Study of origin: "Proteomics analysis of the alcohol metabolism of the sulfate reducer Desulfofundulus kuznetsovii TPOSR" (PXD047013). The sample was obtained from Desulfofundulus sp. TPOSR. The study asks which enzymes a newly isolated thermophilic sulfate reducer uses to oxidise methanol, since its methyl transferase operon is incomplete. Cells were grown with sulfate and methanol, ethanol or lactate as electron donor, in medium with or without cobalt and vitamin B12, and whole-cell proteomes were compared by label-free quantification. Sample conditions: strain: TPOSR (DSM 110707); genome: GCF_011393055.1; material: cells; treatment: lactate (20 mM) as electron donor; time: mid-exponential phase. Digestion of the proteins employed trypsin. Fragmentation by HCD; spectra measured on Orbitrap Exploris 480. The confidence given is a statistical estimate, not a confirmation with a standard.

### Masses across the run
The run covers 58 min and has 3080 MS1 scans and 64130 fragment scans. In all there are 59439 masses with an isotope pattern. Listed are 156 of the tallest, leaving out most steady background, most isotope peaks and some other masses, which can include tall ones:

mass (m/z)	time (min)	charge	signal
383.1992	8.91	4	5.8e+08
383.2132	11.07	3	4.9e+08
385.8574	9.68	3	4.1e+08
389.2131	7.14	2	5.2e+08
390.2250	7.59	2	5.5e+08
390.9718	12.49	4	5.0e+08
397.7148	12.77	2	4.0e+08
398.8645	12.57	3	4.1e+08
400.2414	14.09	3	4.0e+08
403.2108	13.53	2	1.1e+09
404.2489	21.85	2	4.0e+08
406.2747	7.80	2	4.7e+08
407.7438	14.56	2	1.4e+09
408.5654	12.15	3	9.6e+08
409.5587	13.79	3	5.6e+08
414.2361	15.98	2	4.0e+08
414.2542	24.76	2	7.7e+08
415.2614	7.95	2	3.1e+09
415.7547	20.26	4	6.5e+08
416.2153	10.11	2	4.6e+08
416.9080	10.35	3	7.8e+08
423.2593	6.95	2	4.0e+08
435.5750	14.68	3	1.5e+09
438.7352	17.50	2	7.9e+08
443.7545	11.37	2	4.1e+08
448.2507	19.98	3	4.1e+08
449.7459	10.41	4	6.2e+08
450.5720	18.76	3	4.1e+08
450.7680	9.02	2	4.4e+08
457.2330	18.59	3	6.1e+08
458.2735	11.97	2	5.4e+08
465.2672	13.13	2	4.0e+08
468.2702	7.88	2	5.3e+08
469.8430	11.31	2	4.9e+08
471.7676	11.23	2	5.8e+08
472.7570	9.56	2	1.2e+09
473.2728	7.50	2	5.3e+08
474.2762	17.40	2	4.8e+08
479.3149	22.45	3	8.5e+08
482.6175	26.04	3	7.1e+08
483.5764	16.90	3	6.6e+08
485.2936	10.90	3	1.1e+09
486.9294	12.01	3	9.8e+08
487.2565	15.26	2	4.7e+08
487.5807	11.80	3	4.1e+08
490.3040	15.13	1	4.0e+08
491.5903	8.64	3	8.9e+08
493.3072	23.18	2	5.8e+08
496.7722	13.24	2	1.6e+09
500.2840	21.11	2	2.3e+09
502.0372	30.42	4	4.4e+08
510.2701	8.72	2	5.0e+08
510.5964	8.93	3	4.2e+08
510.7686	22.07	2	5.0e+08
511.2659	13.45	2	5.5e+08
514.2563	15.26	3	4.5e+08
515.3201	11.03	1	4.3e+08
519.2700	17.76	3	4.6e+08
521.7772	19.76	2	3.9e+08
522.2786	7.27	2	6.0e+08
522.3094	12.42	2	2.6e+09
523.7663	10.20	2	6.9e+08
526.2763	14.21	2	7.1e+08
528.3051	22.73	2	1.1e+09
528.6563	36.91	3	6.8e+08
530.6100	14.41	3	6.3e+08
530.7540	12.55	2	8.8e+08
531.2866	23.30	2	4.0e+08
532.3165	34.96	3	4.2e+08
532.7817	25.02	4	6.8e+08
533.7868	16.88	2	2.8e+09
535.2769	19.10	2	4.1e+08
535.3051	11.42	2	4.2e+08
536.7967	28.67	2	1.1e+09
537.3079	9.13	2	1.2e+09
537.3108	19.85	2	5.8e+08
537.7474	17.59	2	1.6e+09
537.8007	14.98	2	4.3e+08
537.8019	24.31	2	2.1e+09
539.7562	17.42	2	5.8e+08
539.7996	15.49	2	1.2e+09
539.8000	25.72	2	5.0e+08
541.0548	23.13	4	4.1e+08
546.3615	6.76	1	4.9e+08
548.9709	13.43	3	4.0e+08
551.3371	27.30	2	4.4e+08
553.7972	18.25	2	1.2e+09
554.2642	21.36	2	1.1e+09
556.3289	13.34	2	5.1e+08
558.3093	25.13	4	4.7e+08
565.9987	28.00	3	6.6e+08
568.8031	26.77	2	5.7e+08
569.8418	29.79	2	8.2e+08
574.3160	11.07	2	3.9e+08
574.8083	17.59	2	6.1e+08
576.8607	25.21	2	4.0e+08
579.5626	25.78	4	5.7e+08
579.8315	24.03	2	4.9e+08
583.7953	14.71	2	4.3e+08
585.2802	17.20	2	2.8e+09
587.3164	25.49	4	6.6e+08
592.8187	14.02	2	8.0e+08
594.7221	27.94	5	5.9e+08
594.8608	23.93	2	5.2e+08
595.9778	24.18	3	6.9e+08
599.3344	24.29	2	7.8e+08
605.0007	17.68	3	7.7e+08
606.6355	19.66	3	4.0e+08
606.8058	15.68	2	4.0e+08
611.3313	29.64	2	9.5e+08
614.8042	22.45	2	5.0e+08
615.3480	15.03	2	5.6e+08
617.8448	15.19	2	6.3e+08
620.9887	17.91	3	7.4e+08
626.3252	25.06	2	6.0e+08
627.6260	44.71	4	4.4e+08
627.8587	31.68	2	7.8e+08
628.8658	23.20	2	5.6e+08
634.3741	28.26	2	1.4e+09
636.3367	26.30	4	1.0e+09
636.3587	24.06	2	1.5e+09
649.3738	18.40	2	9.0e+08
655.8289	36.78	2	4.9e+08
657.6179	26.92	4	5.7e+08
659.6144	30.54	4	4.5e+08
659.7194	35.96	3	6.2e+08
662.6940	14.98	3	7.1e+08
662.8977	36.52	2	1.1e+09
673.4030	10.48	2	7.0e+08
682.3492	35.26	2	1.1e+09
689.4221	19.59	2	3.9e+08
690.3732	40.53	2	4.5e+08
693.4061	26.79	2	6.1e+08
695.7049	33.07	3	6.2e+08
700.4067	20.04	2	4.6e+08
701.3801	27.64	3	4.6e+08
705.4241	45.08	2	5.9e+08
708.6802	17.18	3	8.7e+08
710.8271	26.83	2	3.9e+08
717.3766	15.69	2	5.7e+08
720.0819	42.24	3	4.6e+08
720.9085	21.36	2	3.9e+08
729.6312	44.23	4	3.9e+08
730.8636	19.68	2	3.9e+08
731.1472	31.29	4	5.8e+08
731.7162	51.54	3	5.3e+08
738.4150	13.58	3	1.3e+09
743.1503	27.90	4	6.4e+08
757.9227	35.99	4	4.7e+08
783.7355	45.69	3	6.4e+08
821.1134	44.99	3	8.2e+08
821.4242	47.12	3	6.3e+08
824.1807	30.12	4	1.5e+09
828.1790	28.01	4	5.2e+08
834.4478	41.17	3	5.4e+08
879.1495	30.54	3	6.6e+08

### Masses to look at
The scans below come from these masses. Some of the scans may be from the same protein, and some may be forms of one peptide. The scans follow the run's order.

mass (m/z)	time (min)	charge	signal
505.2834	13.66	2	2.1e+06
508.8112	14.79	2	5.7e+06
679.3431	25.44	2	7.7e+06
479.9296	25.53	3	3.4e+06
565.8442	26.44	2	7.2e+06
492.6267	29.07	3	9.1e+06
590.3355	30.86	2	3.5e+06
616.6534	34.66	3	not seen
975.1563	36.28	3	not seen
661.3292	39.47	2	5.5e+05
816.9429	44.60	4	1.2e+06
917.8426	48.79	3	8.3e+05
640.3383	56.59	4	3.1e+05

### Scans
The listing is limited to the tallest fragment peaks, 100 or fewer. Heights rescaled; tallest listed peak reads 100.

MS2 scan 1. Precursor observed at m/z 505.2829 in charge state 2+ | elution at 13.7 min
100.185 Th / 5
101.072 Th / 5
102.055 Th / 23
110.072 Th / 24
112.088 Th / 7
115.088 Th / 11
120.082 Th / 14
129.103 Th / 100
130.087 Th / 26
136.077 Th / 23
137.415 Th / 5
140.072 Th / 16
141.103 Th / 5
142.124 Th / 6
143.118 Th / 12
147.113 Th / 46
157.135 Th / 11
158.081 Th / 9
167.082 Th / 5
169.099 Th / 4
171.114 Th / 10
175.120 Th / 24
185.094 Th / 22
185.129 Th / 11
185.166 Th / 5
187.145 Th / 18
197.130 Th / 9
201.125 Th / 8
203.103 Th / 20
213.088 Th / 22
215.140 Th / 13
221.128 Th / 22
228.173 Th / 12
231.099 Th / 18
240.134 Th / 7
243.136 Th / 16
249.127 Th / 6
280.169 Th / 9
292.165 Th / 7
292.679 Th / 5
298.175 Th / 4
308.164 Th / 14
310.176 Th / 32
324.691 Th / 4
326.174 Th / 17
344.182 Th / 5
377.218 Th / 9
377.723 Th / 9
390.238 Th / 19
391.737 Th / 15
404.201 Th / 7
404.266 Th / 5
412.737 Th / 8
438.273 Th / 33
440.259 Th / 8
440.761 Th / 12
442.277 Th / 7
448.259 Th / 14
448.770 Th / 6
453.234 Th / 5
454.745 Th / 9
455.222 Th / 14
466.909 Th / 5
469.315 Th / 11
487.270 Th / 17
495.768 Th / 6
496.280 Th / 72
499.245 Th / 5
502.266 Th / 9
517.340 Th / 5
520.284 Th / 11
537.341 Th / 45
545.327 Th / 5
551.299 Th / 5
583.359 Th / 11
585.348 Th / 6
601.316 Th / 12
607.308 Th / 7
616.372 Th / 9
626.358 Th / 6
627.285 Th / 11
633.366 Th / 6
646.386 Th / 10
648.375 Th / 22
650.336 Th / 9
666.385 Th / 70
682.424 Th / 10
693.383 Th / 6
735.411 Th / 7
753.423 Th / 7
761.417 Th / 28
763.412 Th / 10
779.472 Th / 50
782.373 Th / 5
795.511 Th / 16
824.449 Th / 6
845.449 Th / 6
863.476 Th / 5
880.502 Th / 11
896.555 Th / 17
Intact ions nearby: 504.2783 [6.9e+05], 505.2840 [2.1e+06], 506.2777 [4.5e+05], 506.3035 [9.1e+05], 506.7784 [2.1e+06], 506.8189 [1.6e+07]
Candidates, best first:
1. ETLEVKYK (confident)
From: UvrABC system protein A (uvrA, A0A1M6C3E3, Desulfofundulus thermosubterraneus)
Peak identities: 102.055 -> a1 | 129.103 -> y1-18 | 130.087 -> y1-17 | 136.077 -> immonium Y | 147.113 -> y1 | 187.145 -> internal TL-28 | 197.130 -> internal TL-18 | 203.103 -> a2 | 213.088 -> b2-18 | 215.140 -> internal TL | 228.173 -> internal VK | 231.099 -> b2 | 243.136 -> internal LE | 292.165 -> y2-18 | 310.176 -> y2 | 324.691 -> y5-18(2+) | 326.174 -> b3-18 | 344.182 -> b3 | 390.238 -> y6(2+) | 438.273 -> y3 | 440.761 -> y7(2+) | 455.222 -> b4-18 | 496.280 -> p-18(2+) | 537.341 -> y4 | 648.375 -> y5-18 | 666.385 -> y5 | 779.472 -> y6 | 845.449 -> b7-18

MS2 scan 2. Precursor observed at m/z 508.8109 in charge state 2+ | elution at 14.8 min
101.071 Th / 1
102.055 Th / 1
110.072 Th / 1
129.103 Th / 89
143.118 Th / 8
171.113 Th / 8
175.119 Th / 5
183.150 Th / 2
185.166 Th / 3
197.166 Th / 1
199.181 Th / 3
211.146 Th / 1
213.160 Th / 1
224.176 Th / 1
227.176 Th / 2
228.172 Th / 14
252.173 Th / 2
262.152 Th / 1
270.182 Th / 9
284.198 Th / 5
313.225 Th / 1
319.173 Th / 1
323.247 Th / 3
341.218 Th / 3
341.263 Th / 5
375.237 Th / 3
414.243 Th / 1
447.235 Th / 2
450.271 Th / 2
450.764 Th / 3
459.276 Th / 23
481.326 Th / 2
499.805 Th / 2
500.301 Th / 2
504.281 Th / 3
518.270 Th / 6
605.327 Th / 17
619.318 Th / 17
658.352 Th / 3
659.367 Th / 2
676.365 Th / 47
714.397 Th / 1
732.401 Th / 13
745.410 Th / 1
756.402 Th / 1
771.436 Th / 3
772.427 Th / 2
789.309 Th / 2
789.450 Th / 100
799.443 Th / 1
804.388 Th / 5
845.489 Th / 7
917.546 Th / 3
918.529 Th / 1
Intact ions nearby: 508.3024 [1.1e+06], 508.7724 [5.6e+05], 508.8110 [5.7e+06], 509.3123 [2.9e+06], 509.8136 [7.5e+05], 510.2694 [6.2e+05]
Candidates, best first:
1. VKLATELSR (confident)
From: UvrABC system protein A (uvrA, A0A1M6C3E3, Desulfofundulus thermosubterraneus)
Peak identities: 102.055 -> immonium E | 175.119 -> y1 | 211.146 -> b2-17 | 228.172 -> b2 | 262.152 -> y2 | 313.225 -> internal KLA | 323.247 -> b3-18 | 375.237 -> y3 | 450.271 -> y8-18(2+) | 450.764 -> y8-17(2+) | 459.276 -> y8(2+) | 499.805 -> p-18(2+) | 500.301 -> p-17(2+) | 504.281 -> y4 | 605.327 -> y5 | 658.352 -> y6-18 | 676.365 -> y6 | 771.436 -> y7-18 | 772.427 -> y7-17 | 789.450 -> y7 | 917.546 -> y8

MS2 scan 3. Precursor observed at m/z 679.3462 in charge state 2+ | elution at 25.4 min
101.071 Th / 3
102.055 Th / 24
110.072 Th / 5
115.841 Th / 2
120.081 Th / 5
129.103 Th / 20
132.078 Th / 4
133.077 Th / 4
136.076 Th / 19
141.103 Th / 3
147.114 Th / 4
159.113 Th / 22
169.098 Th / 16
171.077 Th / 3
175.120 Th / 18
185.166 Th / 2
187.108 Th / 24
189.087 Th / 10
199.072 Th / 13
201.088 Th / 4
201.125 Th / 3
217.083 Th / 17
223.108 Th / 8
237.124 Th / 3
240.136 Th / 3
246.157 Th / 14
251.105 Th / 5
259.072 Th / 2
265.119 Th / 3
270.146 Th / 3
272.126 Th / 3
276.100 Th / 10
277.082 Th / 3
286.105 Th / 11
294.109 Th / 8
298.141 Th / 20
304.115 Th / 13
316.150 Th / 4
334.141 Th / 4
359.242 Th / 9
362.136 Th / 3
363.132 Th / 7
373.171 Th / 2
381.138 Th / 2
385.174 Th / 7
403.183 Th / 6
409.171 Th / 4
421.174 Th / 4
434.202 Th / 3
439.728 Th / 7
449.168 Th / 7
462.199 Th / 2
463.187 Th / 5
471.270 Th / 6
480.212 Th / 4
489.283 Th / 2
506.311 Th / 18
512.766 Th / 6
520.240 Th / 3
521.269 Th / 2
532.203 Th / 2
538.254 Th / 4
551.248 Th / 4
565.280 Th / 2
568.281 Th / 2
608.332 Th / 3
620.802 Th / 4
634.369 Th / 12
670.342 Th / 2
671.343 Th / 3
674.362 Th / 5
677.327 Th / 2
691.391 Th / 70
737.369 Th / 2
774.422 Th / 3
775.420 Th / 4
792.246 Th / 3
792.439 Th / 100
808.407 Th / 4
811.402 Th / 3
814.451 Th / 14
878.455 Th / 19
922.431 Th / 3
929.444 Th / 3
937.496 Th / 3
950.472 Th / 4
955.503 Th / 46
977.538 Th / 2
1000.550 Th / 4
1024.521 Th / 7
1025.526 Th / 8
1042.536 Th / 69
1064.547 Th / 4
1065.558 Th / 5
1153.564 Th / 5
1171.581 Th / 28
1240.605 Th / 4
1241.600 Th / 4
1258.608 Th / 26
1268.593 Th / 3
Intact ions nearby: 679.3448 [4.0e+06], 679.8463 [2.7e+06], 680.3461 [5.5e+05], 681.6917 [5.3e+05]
Candidates, best first:
1. VSESYTGQFLAR (confident)
From: UvrABC system protein A (uvrA, A0A1M6C3E3, Desulfofundulus thermosubterraneus)
Peak identities: 101.071 -> immonium Q | 102.055 -> immonium E | 120.081 -> immonium F | 136.076 -> immonium Y | 159.113 -> a2 | 169.098 -> b2-18 | 175.120 -> y1 | 187.108 -> b2 | 189.087 -> internal SE-28 | 199.072 -> internal SE-18 | 217.083 -> internal SE | 223.108 -> internal SY-28 | 237.124 -> internal YT-28 | 246.157 -> y2 | 251.105 -> internal SY | 265.119 -> internal YT | 286.105 -> internal SES-18 | 298.141 -> b3-18 | 304.115 -> internal SES | 316.150 -> b3 | 359.242 -> y3 | 385.174 -> b4-18 | 403.183 -> b4 | 409.171 -> internal SYTG | 434.202 -> internal TGQF | 489.283 -> y4-17 | 506.311 -> y4 | 512.766 -> y9-18(2+) | 620.802 -> y11-18(2+) | 634.369 -> y5 | 670.342 -> p-18(2+) | 674.362 -> y6-17 | 691.391 -> y6 | 774.422 -> y7-18 | 792.439 -> y7 | 937.496 -> y8-18 | 955.503 -> y8 | 1024.521 -> y9-18 | 1025.526 -> y9-18+i | 1042.536 -> y9 | 1153.564 -> y10-18 | 1171.581 -> y10 | 1240.605 -> y11-18 | 1241.600 -> y11-18+i | 1258.608 -> y11

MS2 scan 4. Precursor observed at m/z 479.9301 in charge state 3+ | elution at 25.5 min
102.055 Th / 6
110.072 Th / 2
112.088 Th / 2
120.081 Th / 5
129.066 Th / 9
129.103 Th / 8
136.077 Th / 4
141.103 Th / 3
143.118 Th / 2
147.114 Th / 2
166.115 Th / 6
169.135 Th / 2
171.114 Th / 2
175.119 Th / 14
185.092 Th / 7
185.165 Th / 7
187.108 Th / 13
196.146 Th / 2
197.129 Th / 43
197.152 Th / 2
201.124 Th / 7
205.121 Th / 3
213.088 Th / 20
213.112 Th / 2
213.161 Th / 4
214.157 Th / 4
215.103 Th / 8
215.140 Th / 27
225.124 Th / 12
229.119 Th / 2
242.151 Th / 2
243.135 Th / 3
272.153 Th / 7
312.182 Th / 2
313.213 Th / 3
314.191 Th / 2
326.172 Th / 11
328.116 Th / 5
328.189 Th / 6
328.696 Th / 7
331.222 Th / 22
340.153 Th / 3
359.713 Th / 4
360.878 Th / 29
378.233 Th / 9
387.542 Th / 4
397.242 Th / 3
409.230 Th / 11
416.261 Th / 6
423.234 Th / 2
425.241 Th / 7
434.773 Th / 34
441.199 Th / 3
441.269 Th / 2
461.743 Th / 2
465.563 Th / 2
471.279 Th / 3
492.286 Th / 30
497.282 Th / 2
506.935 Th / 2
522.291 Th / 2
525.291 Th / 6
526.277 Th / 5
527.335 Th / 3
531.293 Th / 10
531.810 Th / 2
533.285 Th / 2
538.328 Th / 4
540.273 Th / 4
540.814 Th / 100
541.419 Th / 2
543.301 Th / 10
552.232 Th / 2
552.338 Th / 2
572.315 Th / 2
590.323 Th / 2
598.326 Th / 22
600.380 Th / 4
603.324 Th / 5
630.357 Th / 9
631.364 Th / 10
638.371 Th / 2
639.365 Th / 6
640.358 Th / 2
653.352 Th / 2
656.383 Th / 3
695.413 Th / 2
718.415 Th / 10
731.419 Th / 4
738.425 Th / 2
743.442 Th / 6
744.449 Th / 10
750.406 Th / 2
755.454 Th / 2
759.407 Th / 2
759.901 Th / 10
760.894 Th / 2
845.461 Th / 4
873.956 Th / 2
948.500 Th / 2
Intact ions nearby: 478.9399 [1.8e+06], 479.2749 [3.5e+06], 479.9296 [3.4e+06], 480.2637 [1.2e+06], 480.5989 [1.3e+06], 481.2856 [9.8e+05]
Candidates, best first:
1. EIDPDLVIPDRR (confident)
From: UvrABC system protein A (uvrA, A0A1M6C3E3, Desulfofundulus thermosubterraneus)
Peak identities: 102.055 -> a1 | 112.088 -> immonium R-17 | 166.115 -> y2(2+) | 175.119 -> y1 | 185.092 -> internal DP-28 | 185.165 -> internal LV-28 | 201.124 -> internal ID-28 | 213.088 -> internal DP | 213.161 -> internal LV | 215.140 -> a2 | 225.124 -> b2-18 | 229.119 -> internal ID | 243.135 -> b2 | 272.153 -> y4(2+) | 313.213 -> y2-18 | 314.191 -> y2-17 | 326.172 -> internal IDP | 328.116 -> internal DPD | 328.189 -> internal DLV | 328.696 -> y5(2+) | 331.222 -> y2 | 340.153 -> b3-18 | 360.878 -> y9(3+) | 378.233 -> y6(2+) | 425.241 -> internal PDLV | 434.773 -> y7(2+) | 441.199 -> internal IDPD | 441.269 -> internal DLVI | 492.286 -> y8(2+) | 525.291 -> y4-18 | 526.277 -> y4-17 | 531.810 -> y9-18(2+) | 538.328 -> internal PDLVI | 540.814 -> y9(2+) | 543.301 -> y4 | 552.232 -> b5-18 | 598.326 -> y10(2+) | 638.371 -> y5-18 | 639.365 -> y5-17 | 656.383 -> y5 | 738.425 -> y6-17 | 755.454 -> y6

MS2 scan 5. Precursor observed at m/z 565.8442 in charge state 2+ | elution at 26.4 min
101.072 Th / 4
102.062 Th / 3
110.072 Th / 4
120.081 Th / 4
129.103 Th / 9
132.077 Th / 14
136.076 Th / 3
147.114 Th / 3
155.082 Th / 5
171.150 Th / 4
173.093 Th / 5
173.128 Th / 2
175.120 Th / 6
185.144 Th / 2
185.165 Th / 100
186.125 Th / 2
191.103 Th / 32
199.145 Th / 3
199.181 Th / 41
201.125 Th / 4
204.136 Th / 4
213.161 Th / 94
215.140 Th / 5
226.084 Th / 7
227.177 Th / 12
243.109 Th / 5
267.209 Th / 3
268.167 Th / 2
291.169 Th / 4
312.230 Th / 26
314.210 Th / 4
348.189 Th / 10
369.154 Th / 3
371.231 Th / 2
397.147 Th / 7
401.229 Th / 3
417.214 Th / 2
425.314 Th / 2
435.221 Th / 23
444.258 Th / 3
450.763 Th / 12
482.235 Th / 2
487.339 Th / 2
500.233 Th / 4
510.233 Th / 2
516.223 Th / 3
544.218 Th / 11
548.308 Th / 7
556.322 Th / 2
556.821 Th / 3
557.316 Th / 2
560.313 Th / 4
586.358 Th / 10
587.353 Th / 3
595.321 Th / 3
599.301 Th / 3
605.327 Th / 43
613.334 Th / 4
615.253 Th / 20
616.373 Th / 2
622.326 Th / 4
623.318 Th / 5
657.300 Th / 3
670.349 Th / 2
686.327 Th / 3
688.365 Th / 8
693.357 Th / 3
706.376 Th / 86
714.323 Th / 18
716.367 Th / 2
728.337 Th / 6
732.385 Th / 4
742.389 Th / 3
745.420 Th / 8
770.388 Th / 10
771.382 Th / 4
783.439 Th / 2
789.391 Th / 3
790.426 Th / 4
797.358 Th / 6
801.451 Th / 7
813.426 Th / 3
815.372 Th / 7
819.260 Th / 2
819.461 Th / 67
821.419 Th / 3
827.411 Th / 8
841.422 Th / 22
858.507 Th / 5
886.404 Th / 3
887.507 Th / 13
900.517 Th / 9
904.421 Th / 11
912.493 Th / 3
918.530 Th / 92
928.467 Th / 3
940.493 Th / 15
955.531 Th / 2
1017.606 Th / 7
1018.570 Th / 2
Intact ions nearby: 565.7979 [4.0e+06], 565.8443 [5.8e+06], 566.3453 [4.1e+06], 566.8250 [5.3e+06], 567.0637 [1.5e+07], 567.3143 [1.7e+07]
Candidates, best first:
1. LVVLTGLSGSGK (confident)
From: UvrABC system protein A (uvrA, A0A1M6C3E3, Desulfofundulus thermosubterraneus)
Peak identities: 129.103 -> y1-18 | 147.114 -> y1 | 171.150 -> internal VV-28 | 173.128 -> internal LS-28 | 185.165 -> a2 | 186.125 -> y2-18 | 199.145 -> internal VV | 201.125 -> internal LS | 204.136 -> y2 | 213.161 -> b2 | 215.140 -> internal LT | 291.169 -> y3 | 312.230 -> b3 | 314.210 -> internal VLT | 348.189 -> y4 | 371.231 -> internal VLTG | 401.229 -> y9-18(2+) | 417.214 -> y5-18 | 425.314 -> b4 | 435.221 -> y5 | 450.763 -> y10-18(2+) | 548.308 -> y6 | 605.327 -> y7 | 688.365 -> y8-18 | 706.376 -> y8 | 801.451 -> y9-18 | 819.461 -> y9 | 900.517 -> y10-18 | 918.530 -> y10 | 1017.606 -> y11

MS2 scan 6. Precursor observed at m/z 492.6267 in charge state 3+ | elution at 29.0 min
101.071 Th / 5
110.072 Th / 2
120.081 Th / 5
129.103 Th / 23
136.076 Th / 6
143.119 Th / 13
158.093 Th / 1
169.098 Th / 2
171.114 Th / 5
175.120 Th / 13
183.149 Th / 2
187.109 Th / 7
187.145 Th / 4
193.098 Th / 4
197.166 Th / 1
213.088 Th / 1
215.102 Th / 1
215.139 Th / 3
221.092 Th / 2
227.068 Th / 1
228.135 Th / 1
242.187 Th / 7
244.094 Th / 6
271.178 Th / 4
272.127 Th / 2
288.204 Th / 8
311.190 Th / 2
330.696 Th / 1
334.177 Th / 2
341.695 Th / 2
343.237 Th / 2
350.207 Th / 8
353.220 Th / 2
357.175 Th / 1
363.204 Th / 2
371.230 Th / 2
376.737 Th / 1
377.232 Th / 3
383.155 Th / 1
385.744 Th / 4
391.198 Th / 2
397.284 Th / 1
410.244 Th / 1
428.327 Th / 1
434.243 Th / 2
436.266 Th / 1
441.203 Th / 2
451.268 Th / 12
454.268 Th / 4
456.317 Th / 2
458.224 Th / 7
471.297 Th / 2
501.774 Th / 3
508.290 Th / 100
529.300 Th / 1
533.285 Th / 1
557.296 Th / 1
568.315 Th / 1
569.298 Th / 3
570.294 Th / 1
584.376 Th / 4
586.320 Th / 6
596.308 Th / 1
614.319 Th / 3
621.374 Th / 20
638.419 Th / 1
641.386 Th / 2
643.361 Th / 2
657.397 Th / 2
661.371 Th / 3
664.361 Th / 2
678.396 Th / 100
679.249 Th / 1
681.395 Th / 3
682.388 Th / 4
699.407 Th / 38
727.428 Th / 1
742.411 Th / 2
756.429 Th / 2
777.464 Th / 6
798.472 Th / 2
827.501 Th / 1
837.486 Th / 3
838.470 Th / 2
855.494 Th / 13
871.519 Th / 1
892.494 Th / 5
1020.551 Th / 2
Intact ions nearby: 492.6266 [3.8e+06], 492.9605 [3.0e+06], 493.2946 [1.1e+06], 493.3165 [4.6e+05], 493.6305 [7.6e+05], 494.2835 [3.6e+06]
Candidates, best first:
1. LKTLQDVGLGYIR (confident)
From: UvrABC system protein A (uvrA, A0A1M6C3E3, Desulfofundulus thermosubterraneus)
Peak identities: 101.071 -> immonium Q | 136.076 -> immonium Y | 143.119 -> internal GL-28 | 158.093 -> y1-17 | 171.114 -> internal GL | 175.120 -> y1 | 187.109 -> internal DV-28 | 187.145 -> internal TL-28 | 193.098 -> internal GY-28 | 215.102 -> internal DV | 215.139 -> internal TL | 221.092 -> internal GY | 228.135 -> internal GLG | 242.187 -> b2 | 244.094 -> internal QD | 271.178 -> y2-17 | 272.127 -> internal DVG | 288.204 -> y2 | 311.190 -> y5(2+) | 334.177 -> internal LGY | 341.695 -> b6-17(2+) | 343.237 -> b3 | 350.207 -> b6(2+) | 391.198 -> internal GLGY | 428.327 -> a4 | 434.243 -> y3-17 | 451.268 -> y3 | 456.317 -> b4 | 458.224 -> internal TLQD | 471.297 -> internal KTLQ | 501.774 -> y9-18(2+) | 508.290 -> y4 | 584.376 -> b5 | 586.320 -> b11-17(2+) | 621.374 -> y5 | 661.371 -> y6-17 | 678.396 -> y6 | 681.395 -> b6-18 | 699.407 -> b6 | 777.464 -> y7 | 798.472 -> b7 | 827.501 -> a8 | 837.486 -> b8-18 | 838.470 -> b8-17 | 855.494 -> b8 | 892.494 -> y8 | 1020.551 -> y9

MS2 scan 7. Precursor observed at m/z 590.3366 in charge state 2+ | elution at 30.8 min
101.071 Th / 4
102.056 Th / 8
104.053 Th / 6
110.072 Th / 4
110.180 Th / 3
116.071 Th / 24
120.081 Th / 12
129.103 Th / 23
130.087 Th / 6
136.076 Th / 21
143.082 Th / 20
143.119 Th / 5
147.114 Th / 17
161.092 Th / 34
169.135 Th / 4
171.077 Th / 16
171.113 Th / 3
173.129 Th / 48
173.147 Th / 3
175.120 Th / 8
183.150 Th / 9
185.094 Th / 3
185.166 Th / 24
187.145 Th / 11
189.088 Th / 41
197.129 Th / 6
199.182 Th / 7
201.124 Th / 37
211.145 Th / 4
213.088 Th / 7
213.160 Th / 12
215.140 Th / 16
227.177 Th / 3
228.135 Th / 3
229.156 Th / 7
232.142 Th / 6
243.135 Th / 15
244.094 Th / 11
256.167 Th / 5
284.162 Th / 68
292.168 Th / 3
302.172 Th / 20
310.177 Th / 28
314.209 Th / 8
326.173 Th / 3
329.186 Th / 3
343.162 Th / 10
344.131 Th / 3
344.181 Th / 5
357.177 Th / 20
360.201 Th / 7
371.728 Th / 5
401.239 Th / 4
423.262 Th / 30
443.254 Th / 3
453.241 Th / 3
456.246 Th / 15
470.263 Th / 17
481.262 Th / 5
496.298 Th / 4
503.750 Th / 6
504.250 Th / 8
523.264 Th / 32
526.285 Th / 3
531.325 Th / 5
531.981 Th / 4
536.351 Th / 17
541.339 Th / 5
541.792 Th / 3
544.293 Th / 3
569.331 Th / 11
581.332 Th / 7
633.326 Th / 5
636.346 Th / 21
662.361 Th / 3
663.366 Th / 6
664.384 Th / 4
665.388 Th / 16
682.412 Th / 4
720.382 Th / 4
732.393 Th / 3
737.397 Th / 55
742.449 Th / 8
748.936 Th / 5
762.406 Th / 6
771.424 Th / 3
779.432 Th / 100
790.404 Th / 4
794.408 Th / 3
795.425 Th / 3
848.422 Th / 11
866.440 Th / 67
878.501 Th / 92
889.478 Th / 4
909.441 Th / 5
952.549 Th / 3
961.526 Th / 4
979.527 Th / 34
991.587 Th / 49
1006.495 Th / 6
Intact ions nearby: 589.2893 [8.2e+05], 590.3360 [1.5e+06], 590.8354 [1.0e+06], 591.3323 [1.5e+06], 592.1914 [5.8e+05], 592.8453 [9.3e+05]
Candidates, best first:
1. STLVNEILYK (confident)
From: UvrABC system protein A (uvrA, A0A1M6C3E3, Desulfofundulus thermosubterraneus)
Peak identities: 102.056 -> immonium E | 129.103 -> y1-18 | 130.087 -> y1-17 | 136.076 -> immonium Y | 147.114 -> y1 | 161.092 -> a2 | 171.077 -> b2-18 | 185.166 -> internal LV-28 | 187.145 -> internal TL-28 | 189.088 -> b2 | 197.129 -> internal TL-18 | 199.182 -> internal IL-28 | 213.160 -> internal LV | 215.140 -> internal TL | 227.177 -> internal IL | 243.135 -> internal EI | 244.094 -> internal NE | 284.162 -> b3-18 | 292.168 -> y2-18 | 302.172 -> b3 | 310.177 -> y2 | 314.209 -> internal TLV | 343.162 -> internal VNE | 357.177 -> internal NEI | 401.239 -> b4 | 423.262 -> y3 | 456.246 -> internal LVNE | 470.263 -> internal NEIL | 496.298 -> y8(2+) | 536.351 -> y4 | 581.332 -> p-18(2+) | 665.388 -> y5 | 762.406 -> y6-17 | 779.432 -> y6 | 878.501 -> y7 | 991.587 -> y8

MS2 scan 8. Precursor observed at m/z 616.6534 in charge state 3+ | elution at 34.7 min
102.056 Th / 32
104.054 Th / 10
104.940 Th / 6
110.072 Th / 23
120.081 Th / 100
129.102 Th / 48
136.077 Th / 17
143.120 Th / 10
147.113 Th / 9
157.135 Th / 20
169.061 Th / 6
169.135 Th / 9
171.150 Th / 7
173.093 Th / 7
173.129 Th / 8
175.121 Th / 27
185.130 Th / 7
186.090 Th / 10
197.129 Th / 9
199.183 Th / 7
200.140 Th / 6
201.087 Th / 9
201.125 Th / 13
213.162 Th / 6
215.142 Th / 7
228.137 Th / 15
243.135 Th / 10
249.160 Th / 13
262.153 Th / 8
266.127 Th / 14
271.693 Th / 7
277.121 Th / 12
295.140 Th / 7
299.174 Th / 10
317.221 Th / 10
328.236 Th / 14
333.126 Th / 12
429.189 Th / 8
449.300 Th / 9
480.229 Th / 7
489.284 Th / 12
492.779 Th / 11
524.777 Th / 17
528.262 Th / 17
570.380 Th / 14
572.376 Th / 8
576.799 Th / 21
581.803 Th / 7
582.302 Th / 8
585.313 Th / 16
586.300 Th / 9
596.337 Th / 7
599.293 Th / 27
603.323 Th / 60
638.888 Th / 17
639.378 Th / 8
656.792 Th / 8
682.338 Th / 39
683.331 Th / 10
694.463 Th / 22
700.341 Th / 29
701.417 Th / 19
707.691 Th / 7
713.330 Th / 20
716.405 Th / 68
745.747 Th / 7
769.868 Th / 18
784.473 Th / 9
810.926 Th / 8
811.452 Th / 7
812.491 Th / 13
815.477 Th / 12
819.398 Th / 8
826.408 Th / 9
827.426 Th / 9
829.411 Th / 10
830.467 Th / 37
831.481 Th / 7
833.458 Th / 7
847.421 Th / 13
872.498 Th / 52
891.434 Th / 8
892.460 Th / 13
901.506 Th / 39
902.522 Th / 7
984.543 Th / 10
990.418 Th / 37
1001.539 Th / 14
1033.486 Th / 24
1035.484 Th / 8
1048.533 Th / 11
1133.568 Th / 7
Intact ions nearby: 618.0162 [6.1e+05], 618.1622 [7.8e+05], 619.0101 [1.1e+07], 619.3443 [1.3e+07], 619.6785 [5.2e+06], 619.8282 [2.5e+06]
Candidates, best first:
1. HQYVATFEGVINNLSR (confident)
From: UvrABC system protein A (uvrA, A0A1M6C3E3, Desulfofundulus thermosubterraneus)
Peak identities: 102.056 -> immonium E | 110.072 -> immonium H | 120.081 -> immonium F | 136.077 -> immonium Y | 173.093 -> internal AT | 173.129 -> internal LS-28 | 175.121 -> y1 | 200.140 -> internal IN-28 | 201.125 -> internal LS | 213.162 -> internal VI | 228.137 -> internal IN | 262.153 -> y2 | 266.127 -> b2 | 277.121 -> internal FE | 429.189 -> b3 | 489.284 -> y4 | 528.262 -> b4 | 585.313 -> y5-18 | 586.300 -> y5-17 | 599.293 -> b5 | 603.323 -> y5 | 682.338 -> b6-18 | 700.341 -> b6 | 716.405 -> y6 | 815.477 -> y7 | 829.411 -> b7-18 | 847.421 -> b7 | 872.498 -> y8 | 1001.539 -> y9 | 1033.486 -> b9

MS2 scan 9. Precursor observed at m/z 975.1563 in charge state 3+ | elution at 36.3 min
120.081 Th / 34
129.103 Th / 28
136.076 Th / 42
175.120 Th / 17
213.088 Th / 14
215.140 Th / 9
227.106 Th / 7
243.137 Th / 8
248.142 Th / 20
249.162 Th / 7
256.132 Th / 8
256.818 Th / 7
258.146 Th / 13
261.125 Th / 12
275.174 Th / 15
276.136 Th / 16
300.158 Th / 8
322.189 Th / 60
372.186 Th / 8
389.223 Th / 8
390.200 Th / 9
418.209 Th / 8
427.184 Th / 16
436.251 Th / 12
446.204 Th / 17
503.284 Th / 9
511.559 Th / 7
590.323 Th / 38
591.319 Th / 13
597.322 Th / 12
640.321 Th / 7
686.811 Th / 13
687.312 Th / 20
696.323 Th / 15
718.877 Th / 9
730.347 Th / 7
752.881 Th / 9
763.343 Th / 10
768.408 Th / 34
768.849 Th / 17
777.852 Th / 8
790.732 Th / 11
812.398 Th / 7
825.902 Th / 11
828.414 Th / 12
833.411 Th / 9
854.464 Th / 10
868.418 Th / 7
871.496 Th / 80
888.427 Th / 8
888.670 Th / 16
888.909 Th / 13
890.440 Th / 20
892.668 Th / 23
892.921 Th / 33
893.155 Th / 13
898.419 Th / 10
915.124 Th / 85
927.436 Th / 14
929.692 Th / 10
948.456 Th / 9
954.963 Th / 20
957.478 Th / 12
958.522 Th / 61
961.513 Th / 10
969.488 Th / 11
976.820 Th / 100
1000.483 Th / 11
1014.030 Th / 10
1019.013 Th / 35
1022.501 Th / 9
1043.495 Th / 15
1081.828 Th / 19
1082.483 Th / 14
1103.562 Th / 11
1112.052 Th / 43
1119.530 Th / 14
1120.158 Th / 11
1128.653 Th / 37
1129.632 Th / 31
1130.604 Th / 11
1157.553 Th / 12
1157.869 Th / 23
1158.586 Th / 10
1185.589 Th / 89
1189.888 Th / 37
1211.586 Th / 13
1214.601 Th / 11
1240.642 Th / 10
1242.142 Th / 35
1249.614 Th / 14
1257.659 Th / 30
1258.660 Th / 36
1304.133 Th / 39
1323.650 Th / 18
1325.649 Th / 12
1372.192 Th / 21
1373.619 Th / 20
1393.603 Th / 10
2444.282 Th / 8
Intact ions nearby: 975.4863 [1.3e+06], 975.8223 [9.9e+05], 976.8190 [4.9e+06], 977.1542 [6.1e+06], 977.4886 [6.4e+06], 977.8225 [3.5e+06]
Candidates, best first:
1. QFLGQM(+15.99)DKPDVDYIEGLSPAISIDQK (probable)
From: UvrABC system protein A (uvrA, A0A1M6C3E3, Desulfofundulus thermosubterraneus)
Peak identities: 120.081 -> immonium F | 129.103 -> y1-18 | 136.076 -> immonium Y | 243.137 -> y4-18(2+) | 248.142 -> a2 | 256.132 -> internal SPA | 258.146 -> y2-17 | 275.174 -> y2 | 276.136 -> b2 | 300.158 -> internal IEG | 372.186 -> b3-17 | 389.223 -> b3 | 390.200 -> y3 | 427.184 -> internal PDVD | 436.251 -> y8(2+) | 503.284 -> y4 | 590.323 -> y5 | 686.811 -> b12-18(2+) | 687.312 -> b12-17(2+) | 768.849 -> b13-17(2+) | 854.464 -> y8-17 | 871.496 -> y8 | 898.419 -> b15(2+) | 958.522 -> y9 | 969.488 -> p-17(3+) | 1043.495 -> b9-18 | 1128.653 -> y11 | 1158.586 -> b21-18(2+) | 1240.642 -> y12-17 | 1257.659 -> y12 | 1258.660 -> y12+i | 1373.619 -> b12-17

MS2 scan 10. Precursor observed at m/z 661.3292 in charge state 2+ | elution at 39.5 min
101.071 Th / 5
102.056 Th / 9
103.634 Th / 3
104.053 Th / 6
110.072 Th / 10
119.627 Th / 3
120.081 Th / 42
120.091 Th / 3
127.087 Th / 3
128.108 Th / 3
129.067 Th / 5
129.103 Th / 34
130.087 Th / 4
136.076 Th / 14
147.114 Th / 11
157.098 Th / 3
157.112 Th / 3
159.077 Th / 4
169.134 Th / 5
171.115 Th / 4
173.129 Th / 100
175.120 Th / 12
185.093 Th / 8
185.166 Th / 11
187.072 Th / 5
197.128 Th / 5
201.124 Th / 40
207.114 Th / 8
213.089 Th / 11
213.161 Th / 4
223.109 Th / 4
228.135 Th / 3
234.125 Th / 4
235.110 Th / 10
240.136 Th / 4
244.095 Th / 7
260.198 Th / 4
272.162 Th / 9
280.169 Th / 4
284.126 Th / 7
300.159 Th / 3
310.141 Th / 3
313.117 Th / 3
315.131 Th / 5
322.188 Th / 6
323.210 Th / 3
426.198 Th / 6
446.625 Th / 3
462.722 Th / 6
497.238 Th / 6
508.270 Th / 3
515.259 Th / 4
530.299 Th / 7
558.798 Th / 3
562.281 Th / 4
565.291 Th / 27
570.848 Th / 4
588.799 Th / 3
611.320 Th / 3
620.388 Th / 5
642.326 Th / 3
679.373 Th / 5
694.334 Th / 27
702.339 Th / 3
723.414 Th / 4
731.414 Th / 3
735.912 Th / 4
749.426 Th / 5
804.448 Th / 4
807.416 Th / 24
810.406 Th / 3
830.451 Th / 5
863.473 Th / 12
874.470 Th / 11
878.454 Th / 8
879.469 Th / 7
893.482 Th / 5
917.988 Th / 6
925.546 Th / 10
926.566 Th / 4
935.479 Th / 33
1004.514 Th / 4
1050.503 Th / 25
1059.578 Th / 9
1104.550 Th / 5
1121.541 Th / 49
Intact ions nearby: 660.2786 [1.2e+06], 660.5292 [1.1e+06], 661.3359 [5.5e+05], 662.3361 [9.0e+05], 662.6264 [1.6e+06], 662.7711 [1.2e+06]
Candidates, best first:
1. SIADGAIEGWFR (probable)
From: UvrABC system protein A (uvrA, A0A1M6C3E3, Desulfofundulus thermosubterraneus)
Peak identities: 101.071 -> internal GA-28 | 102.056 -> immonium E | 120.081 -> immonium F | 129.067 -> internal GA | 159.077 -> internal AD-28 | 173.129 -> a2 | 175.120 -> y1 | 187.072 -> internal AD | 201.124 -> b2 | 244.095 -> internal ADG | 272.162 -> b3 | 300.159 -> internal IAD | 315.131 -> internal ADGA | 322.188 -> y2 | 426.198 -> b5-18 | 497.238 -> b6-18 | 508.270 -> y3 | 565.291 -> y4 | 694.334 -> y5 | 807.416 -> y6 | 878.454 -> y7 | 935.479 -> y8 | 1050.503 -> y9 | 1121.541 -> y10

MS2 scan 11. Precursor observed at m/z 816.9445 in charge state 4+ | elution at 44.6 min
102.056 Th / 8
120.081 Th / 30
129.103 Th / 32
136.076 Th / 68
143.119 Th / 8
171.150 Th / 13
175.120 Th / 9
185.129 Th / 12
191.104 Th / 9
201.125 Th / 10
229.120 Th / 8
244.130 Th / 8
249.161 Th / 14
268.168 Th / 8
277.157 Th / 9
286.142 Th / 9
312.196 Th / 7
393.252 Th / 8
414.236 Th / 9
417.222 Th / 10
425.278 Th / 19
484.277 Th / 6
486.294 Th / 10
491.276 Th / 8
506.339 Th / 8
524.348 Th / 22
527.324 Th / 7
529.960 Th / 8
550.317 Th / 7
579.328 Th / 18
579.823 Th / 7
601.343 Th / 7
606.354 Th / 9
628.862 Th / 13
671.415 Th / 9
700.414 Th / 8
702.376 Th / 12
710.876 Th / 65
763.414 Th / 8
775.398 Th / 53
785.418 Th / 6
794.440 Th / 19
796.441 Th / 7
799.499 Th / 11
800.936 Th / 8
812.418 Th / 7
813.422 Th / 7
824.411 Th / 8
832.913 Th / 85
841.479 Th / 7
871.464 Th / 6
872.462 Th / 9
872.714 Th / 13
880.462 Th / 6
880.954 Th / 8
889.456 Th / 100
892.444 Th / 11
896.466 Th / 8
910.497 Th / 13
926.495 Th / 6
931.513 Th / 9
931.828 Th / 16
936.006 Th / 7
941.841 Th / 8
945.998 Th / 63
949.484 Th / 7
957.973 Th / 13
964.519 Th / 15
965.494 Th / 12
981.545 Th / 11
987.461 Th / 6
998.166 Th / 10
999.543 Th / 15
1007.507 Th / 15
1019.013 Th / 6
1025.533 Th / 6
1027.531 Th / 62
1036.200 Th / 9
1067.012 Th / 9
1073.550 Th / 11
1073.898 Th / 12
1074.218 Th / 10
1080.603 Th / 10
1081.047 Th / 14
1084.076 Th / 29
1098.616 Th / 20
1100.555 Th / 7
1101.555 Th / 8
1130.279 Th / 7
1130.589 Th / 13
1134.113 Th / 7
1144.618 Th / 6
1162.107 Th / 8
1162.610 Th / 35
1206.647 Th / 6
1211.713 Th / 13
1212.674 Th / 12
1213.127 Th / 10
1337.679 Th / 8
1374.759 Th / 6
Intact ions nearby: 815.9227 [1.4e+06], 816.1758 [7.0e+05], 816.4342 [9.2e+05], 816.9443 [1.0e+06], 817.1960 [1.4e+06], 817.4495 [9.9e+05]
Candidates, best first:
1. LATQIGSGLTGVLYILDEPSIGLHQRDNQR (confident)
From: UvrABC system protein A (uvrA, A0A1M6C3E3, Desulfofundulus thermosubterraneus)
Peak identities: 102.056 -> immonium E | 136.076 -> immonium Y | 175.120 -> y1 | 185.129 -> b2 | 201.125 -> internal SI | 229.120 -> internal LD | 249.161 -> internal LY-28 | 268.168 -> b3-18 | 277.157 -> internal LY | 414.236 -> b4 | 417.222 -> y3 | 527.324 -> b5 | 710.876 -> y12(2+) | 775.398 -> y13(2+) | 824.411 -> y14-17(2+) | 832.913 -> y14(2+) | 841.479 -> b9 | 880.462 -> y15-18(2+) | 880.954 -> y15-17(2+) | 889.456 -> y15(2+) | 945.998 -> y16(2+) | 981.545 -> b11-18 | 999.543 -> b11 | 1019.013 -> y17-17(2+) | 1027.531 -> y17(2+) | 1080.603 -> b12-18 | 1084.076 -> y18(2+) | 1098.616 -> b12 | 1162.107 -> y20(2+) | 1211.713 -> b13 | 1374.759 -> b14

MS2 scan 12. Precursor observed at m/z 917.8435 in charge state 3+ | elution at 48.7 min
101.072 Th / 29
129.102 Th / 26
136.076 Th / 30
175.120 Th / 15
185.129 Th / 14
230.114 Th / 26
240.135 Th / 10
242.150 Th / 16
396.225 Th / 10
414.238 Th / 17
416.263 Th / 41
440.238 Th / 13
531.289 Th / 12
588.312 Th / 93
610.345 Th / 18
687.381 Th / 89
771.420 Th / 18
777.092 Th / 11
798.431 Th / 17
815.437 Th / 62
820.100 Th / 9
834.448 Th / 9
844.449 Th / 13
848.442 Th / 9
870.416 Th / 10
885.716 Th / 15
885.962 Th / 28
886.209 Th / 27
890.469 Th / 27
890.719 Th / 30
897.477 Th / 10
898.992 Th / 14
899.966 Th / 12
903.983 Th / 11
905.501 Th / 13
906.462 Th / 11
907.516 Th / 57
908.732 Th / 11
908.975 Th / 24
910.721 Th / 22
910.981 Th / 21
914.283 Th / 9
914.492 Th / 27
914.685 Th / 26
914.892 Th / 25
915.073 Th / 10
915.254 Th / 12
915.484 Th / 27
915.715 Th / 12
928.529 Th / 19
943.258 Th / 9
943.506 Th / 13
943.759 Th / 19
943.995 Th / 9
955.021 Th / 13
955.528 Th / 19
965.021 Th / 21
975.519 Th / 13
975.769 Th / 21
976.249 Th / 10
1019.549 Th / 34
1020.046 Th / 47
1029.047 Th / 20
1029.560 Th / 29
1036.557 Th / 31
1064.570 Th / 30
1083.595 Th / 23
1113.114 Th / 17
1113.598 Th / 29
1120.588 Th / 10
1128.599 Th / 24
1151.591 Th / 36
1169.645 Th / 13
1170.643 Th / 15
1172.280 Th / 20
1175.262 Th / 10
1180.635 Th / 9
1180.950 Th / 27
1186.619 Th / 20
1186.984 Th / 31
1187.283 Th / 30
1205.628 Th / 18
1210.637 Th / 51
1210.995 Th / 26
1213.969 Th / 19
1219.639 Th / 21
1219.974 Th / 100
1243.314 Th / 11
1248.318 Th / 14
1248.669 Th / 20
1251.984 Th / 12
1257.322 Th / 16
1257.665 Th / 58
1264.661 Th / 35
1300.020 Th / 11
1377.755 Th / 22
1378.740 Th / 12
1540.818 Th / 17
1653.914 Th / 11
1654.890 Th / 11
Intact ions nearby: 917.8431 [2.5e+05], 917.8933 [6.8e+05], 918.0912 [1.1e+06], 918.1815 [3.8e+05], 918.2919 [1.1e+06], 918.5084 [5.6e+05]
Relative to scan 11, this peptide measures about 513.24 Da lighter. Shared peaks include that scan's b2, b4 and y1. Moved by the same mass, divided by the ion's charge: scan 11's y20(2+) to 905.501 (y16(2+) here).
Candidates, best first:
1. LATQIGSGLTGVLYILDEPSIGLHQR (confident)
From: UvrABC system protein A (uvrA, A0A1M6C3E3, Desulfofundulus thermosubterraneus)
Peak identities: 101.072 -> immonium Q | 136.076 -> immonium Y | 175.120 -> y1 | 185.129 -> b2 | 396.225 -> b4-18 | 414.238 -> b4 | 440.238 -> y3 | 610.345 -> y5 | 905.501 -> y16(2+) | 907.516 -> y8 | 1036.557 -> y9 | 1113.114 -> y21(2+) | 1151.591 -> y10 | 1169.645 -> y22(2+) | 1264.661 -> y11 | 1377.755 -> y12 | 1540.818 -> y13 | 1653.914 -> y14
Likely interfering peptide: MNLRPEEISSIIRQQIEKYQAQIEMRDVGTVIQVGDGIAR/5 at m/z 917.69, with 416.263 -> y4 | 531.289 -> y5 | 588.312 -> y6 | 687.381 -> y7 | 815.437 -> y8 | 870.416 -> b7 | 928.529 -> y9

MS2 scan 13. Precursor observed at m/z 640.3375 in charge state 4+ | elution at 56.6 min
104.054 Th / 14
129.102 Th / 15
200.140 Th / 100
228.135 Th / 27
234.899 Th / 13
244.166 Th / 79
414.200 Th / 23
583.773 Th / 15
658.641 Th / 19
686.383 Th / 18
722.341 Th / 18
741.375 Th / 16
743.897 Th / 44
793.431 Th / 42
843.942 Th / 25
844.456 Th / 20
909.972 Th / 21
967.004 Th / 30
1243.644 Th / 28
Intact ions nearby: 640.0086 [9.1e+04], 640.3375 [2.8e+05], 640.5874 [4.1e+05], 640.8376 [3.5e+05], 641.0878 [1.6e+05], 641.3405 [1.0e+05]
Candidates, best first:
1. NIADVLDMTVDQAVEFFRHIPK (probable)
From: UvrABC system protein A (uvrA, A0A1M6C3E3, Desulfofundulus thermosubterraneus)
Peak identities: 104.054 -> immonium M | 129.102 -> y1-18 | 200.140 -> a2 | 228.135 -> b2 | 244.166 -> y2 | 414.200 -> b4 | 686.383 -> y11(2+) | 741.375 -> b7 | 743.897 -> y12(2+) | 793.431 -> y13(2+)

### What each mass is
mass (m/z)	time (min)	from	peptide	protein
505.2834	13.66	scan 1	ETLEVKYK	uvrA
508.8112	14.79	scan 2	VKLATELSR	uvrA
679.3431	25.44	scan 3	VSESYTGQFLAR	uvrA
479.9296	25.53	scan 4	EIDPDLVIPDRR	uvrA
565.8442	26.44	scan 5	LVVLTGLSGSGK	uvrA
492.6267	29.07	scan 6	LKTLQDVGLGYIR	uvrA
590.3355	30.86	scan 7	STLVNEILYK	uvrA
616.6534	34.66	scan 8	HQYVATFEGVINNLSR	uvrA
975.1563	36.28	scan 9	QFLGQM(+15.99)DKPDVDYIEGLSPAISIDQK	uvrA
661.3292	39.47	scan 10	SIADGAIEGWFR	uvrA
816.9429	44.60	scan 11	LATQIGSGLTGVLYILDEPSIGLHQRDNQR	uvrA
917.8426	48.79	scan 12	LATQIGSGLTGVLYILDEPSIGLHQR	uvrA
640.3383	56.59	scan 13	NIADVLDMTVDQAVEFFRHIPK	uvrA

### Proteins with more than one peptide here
- Scans 1, 2, 3, 4, 5, 6, 7, 8, 9, 10, 11, 12 and 13: 13 peptides of UvrABC system protein A (uvrA, A0A1M6C3E3, Desulfofundulus thermosubterraneus). These scans cover residues 27-38, 64-89, 286-297, 299-310, 365-380, 494-523, 643-652, 769-776, 779-800, 805-817, 833-841 and 922-933 of its 965 residues.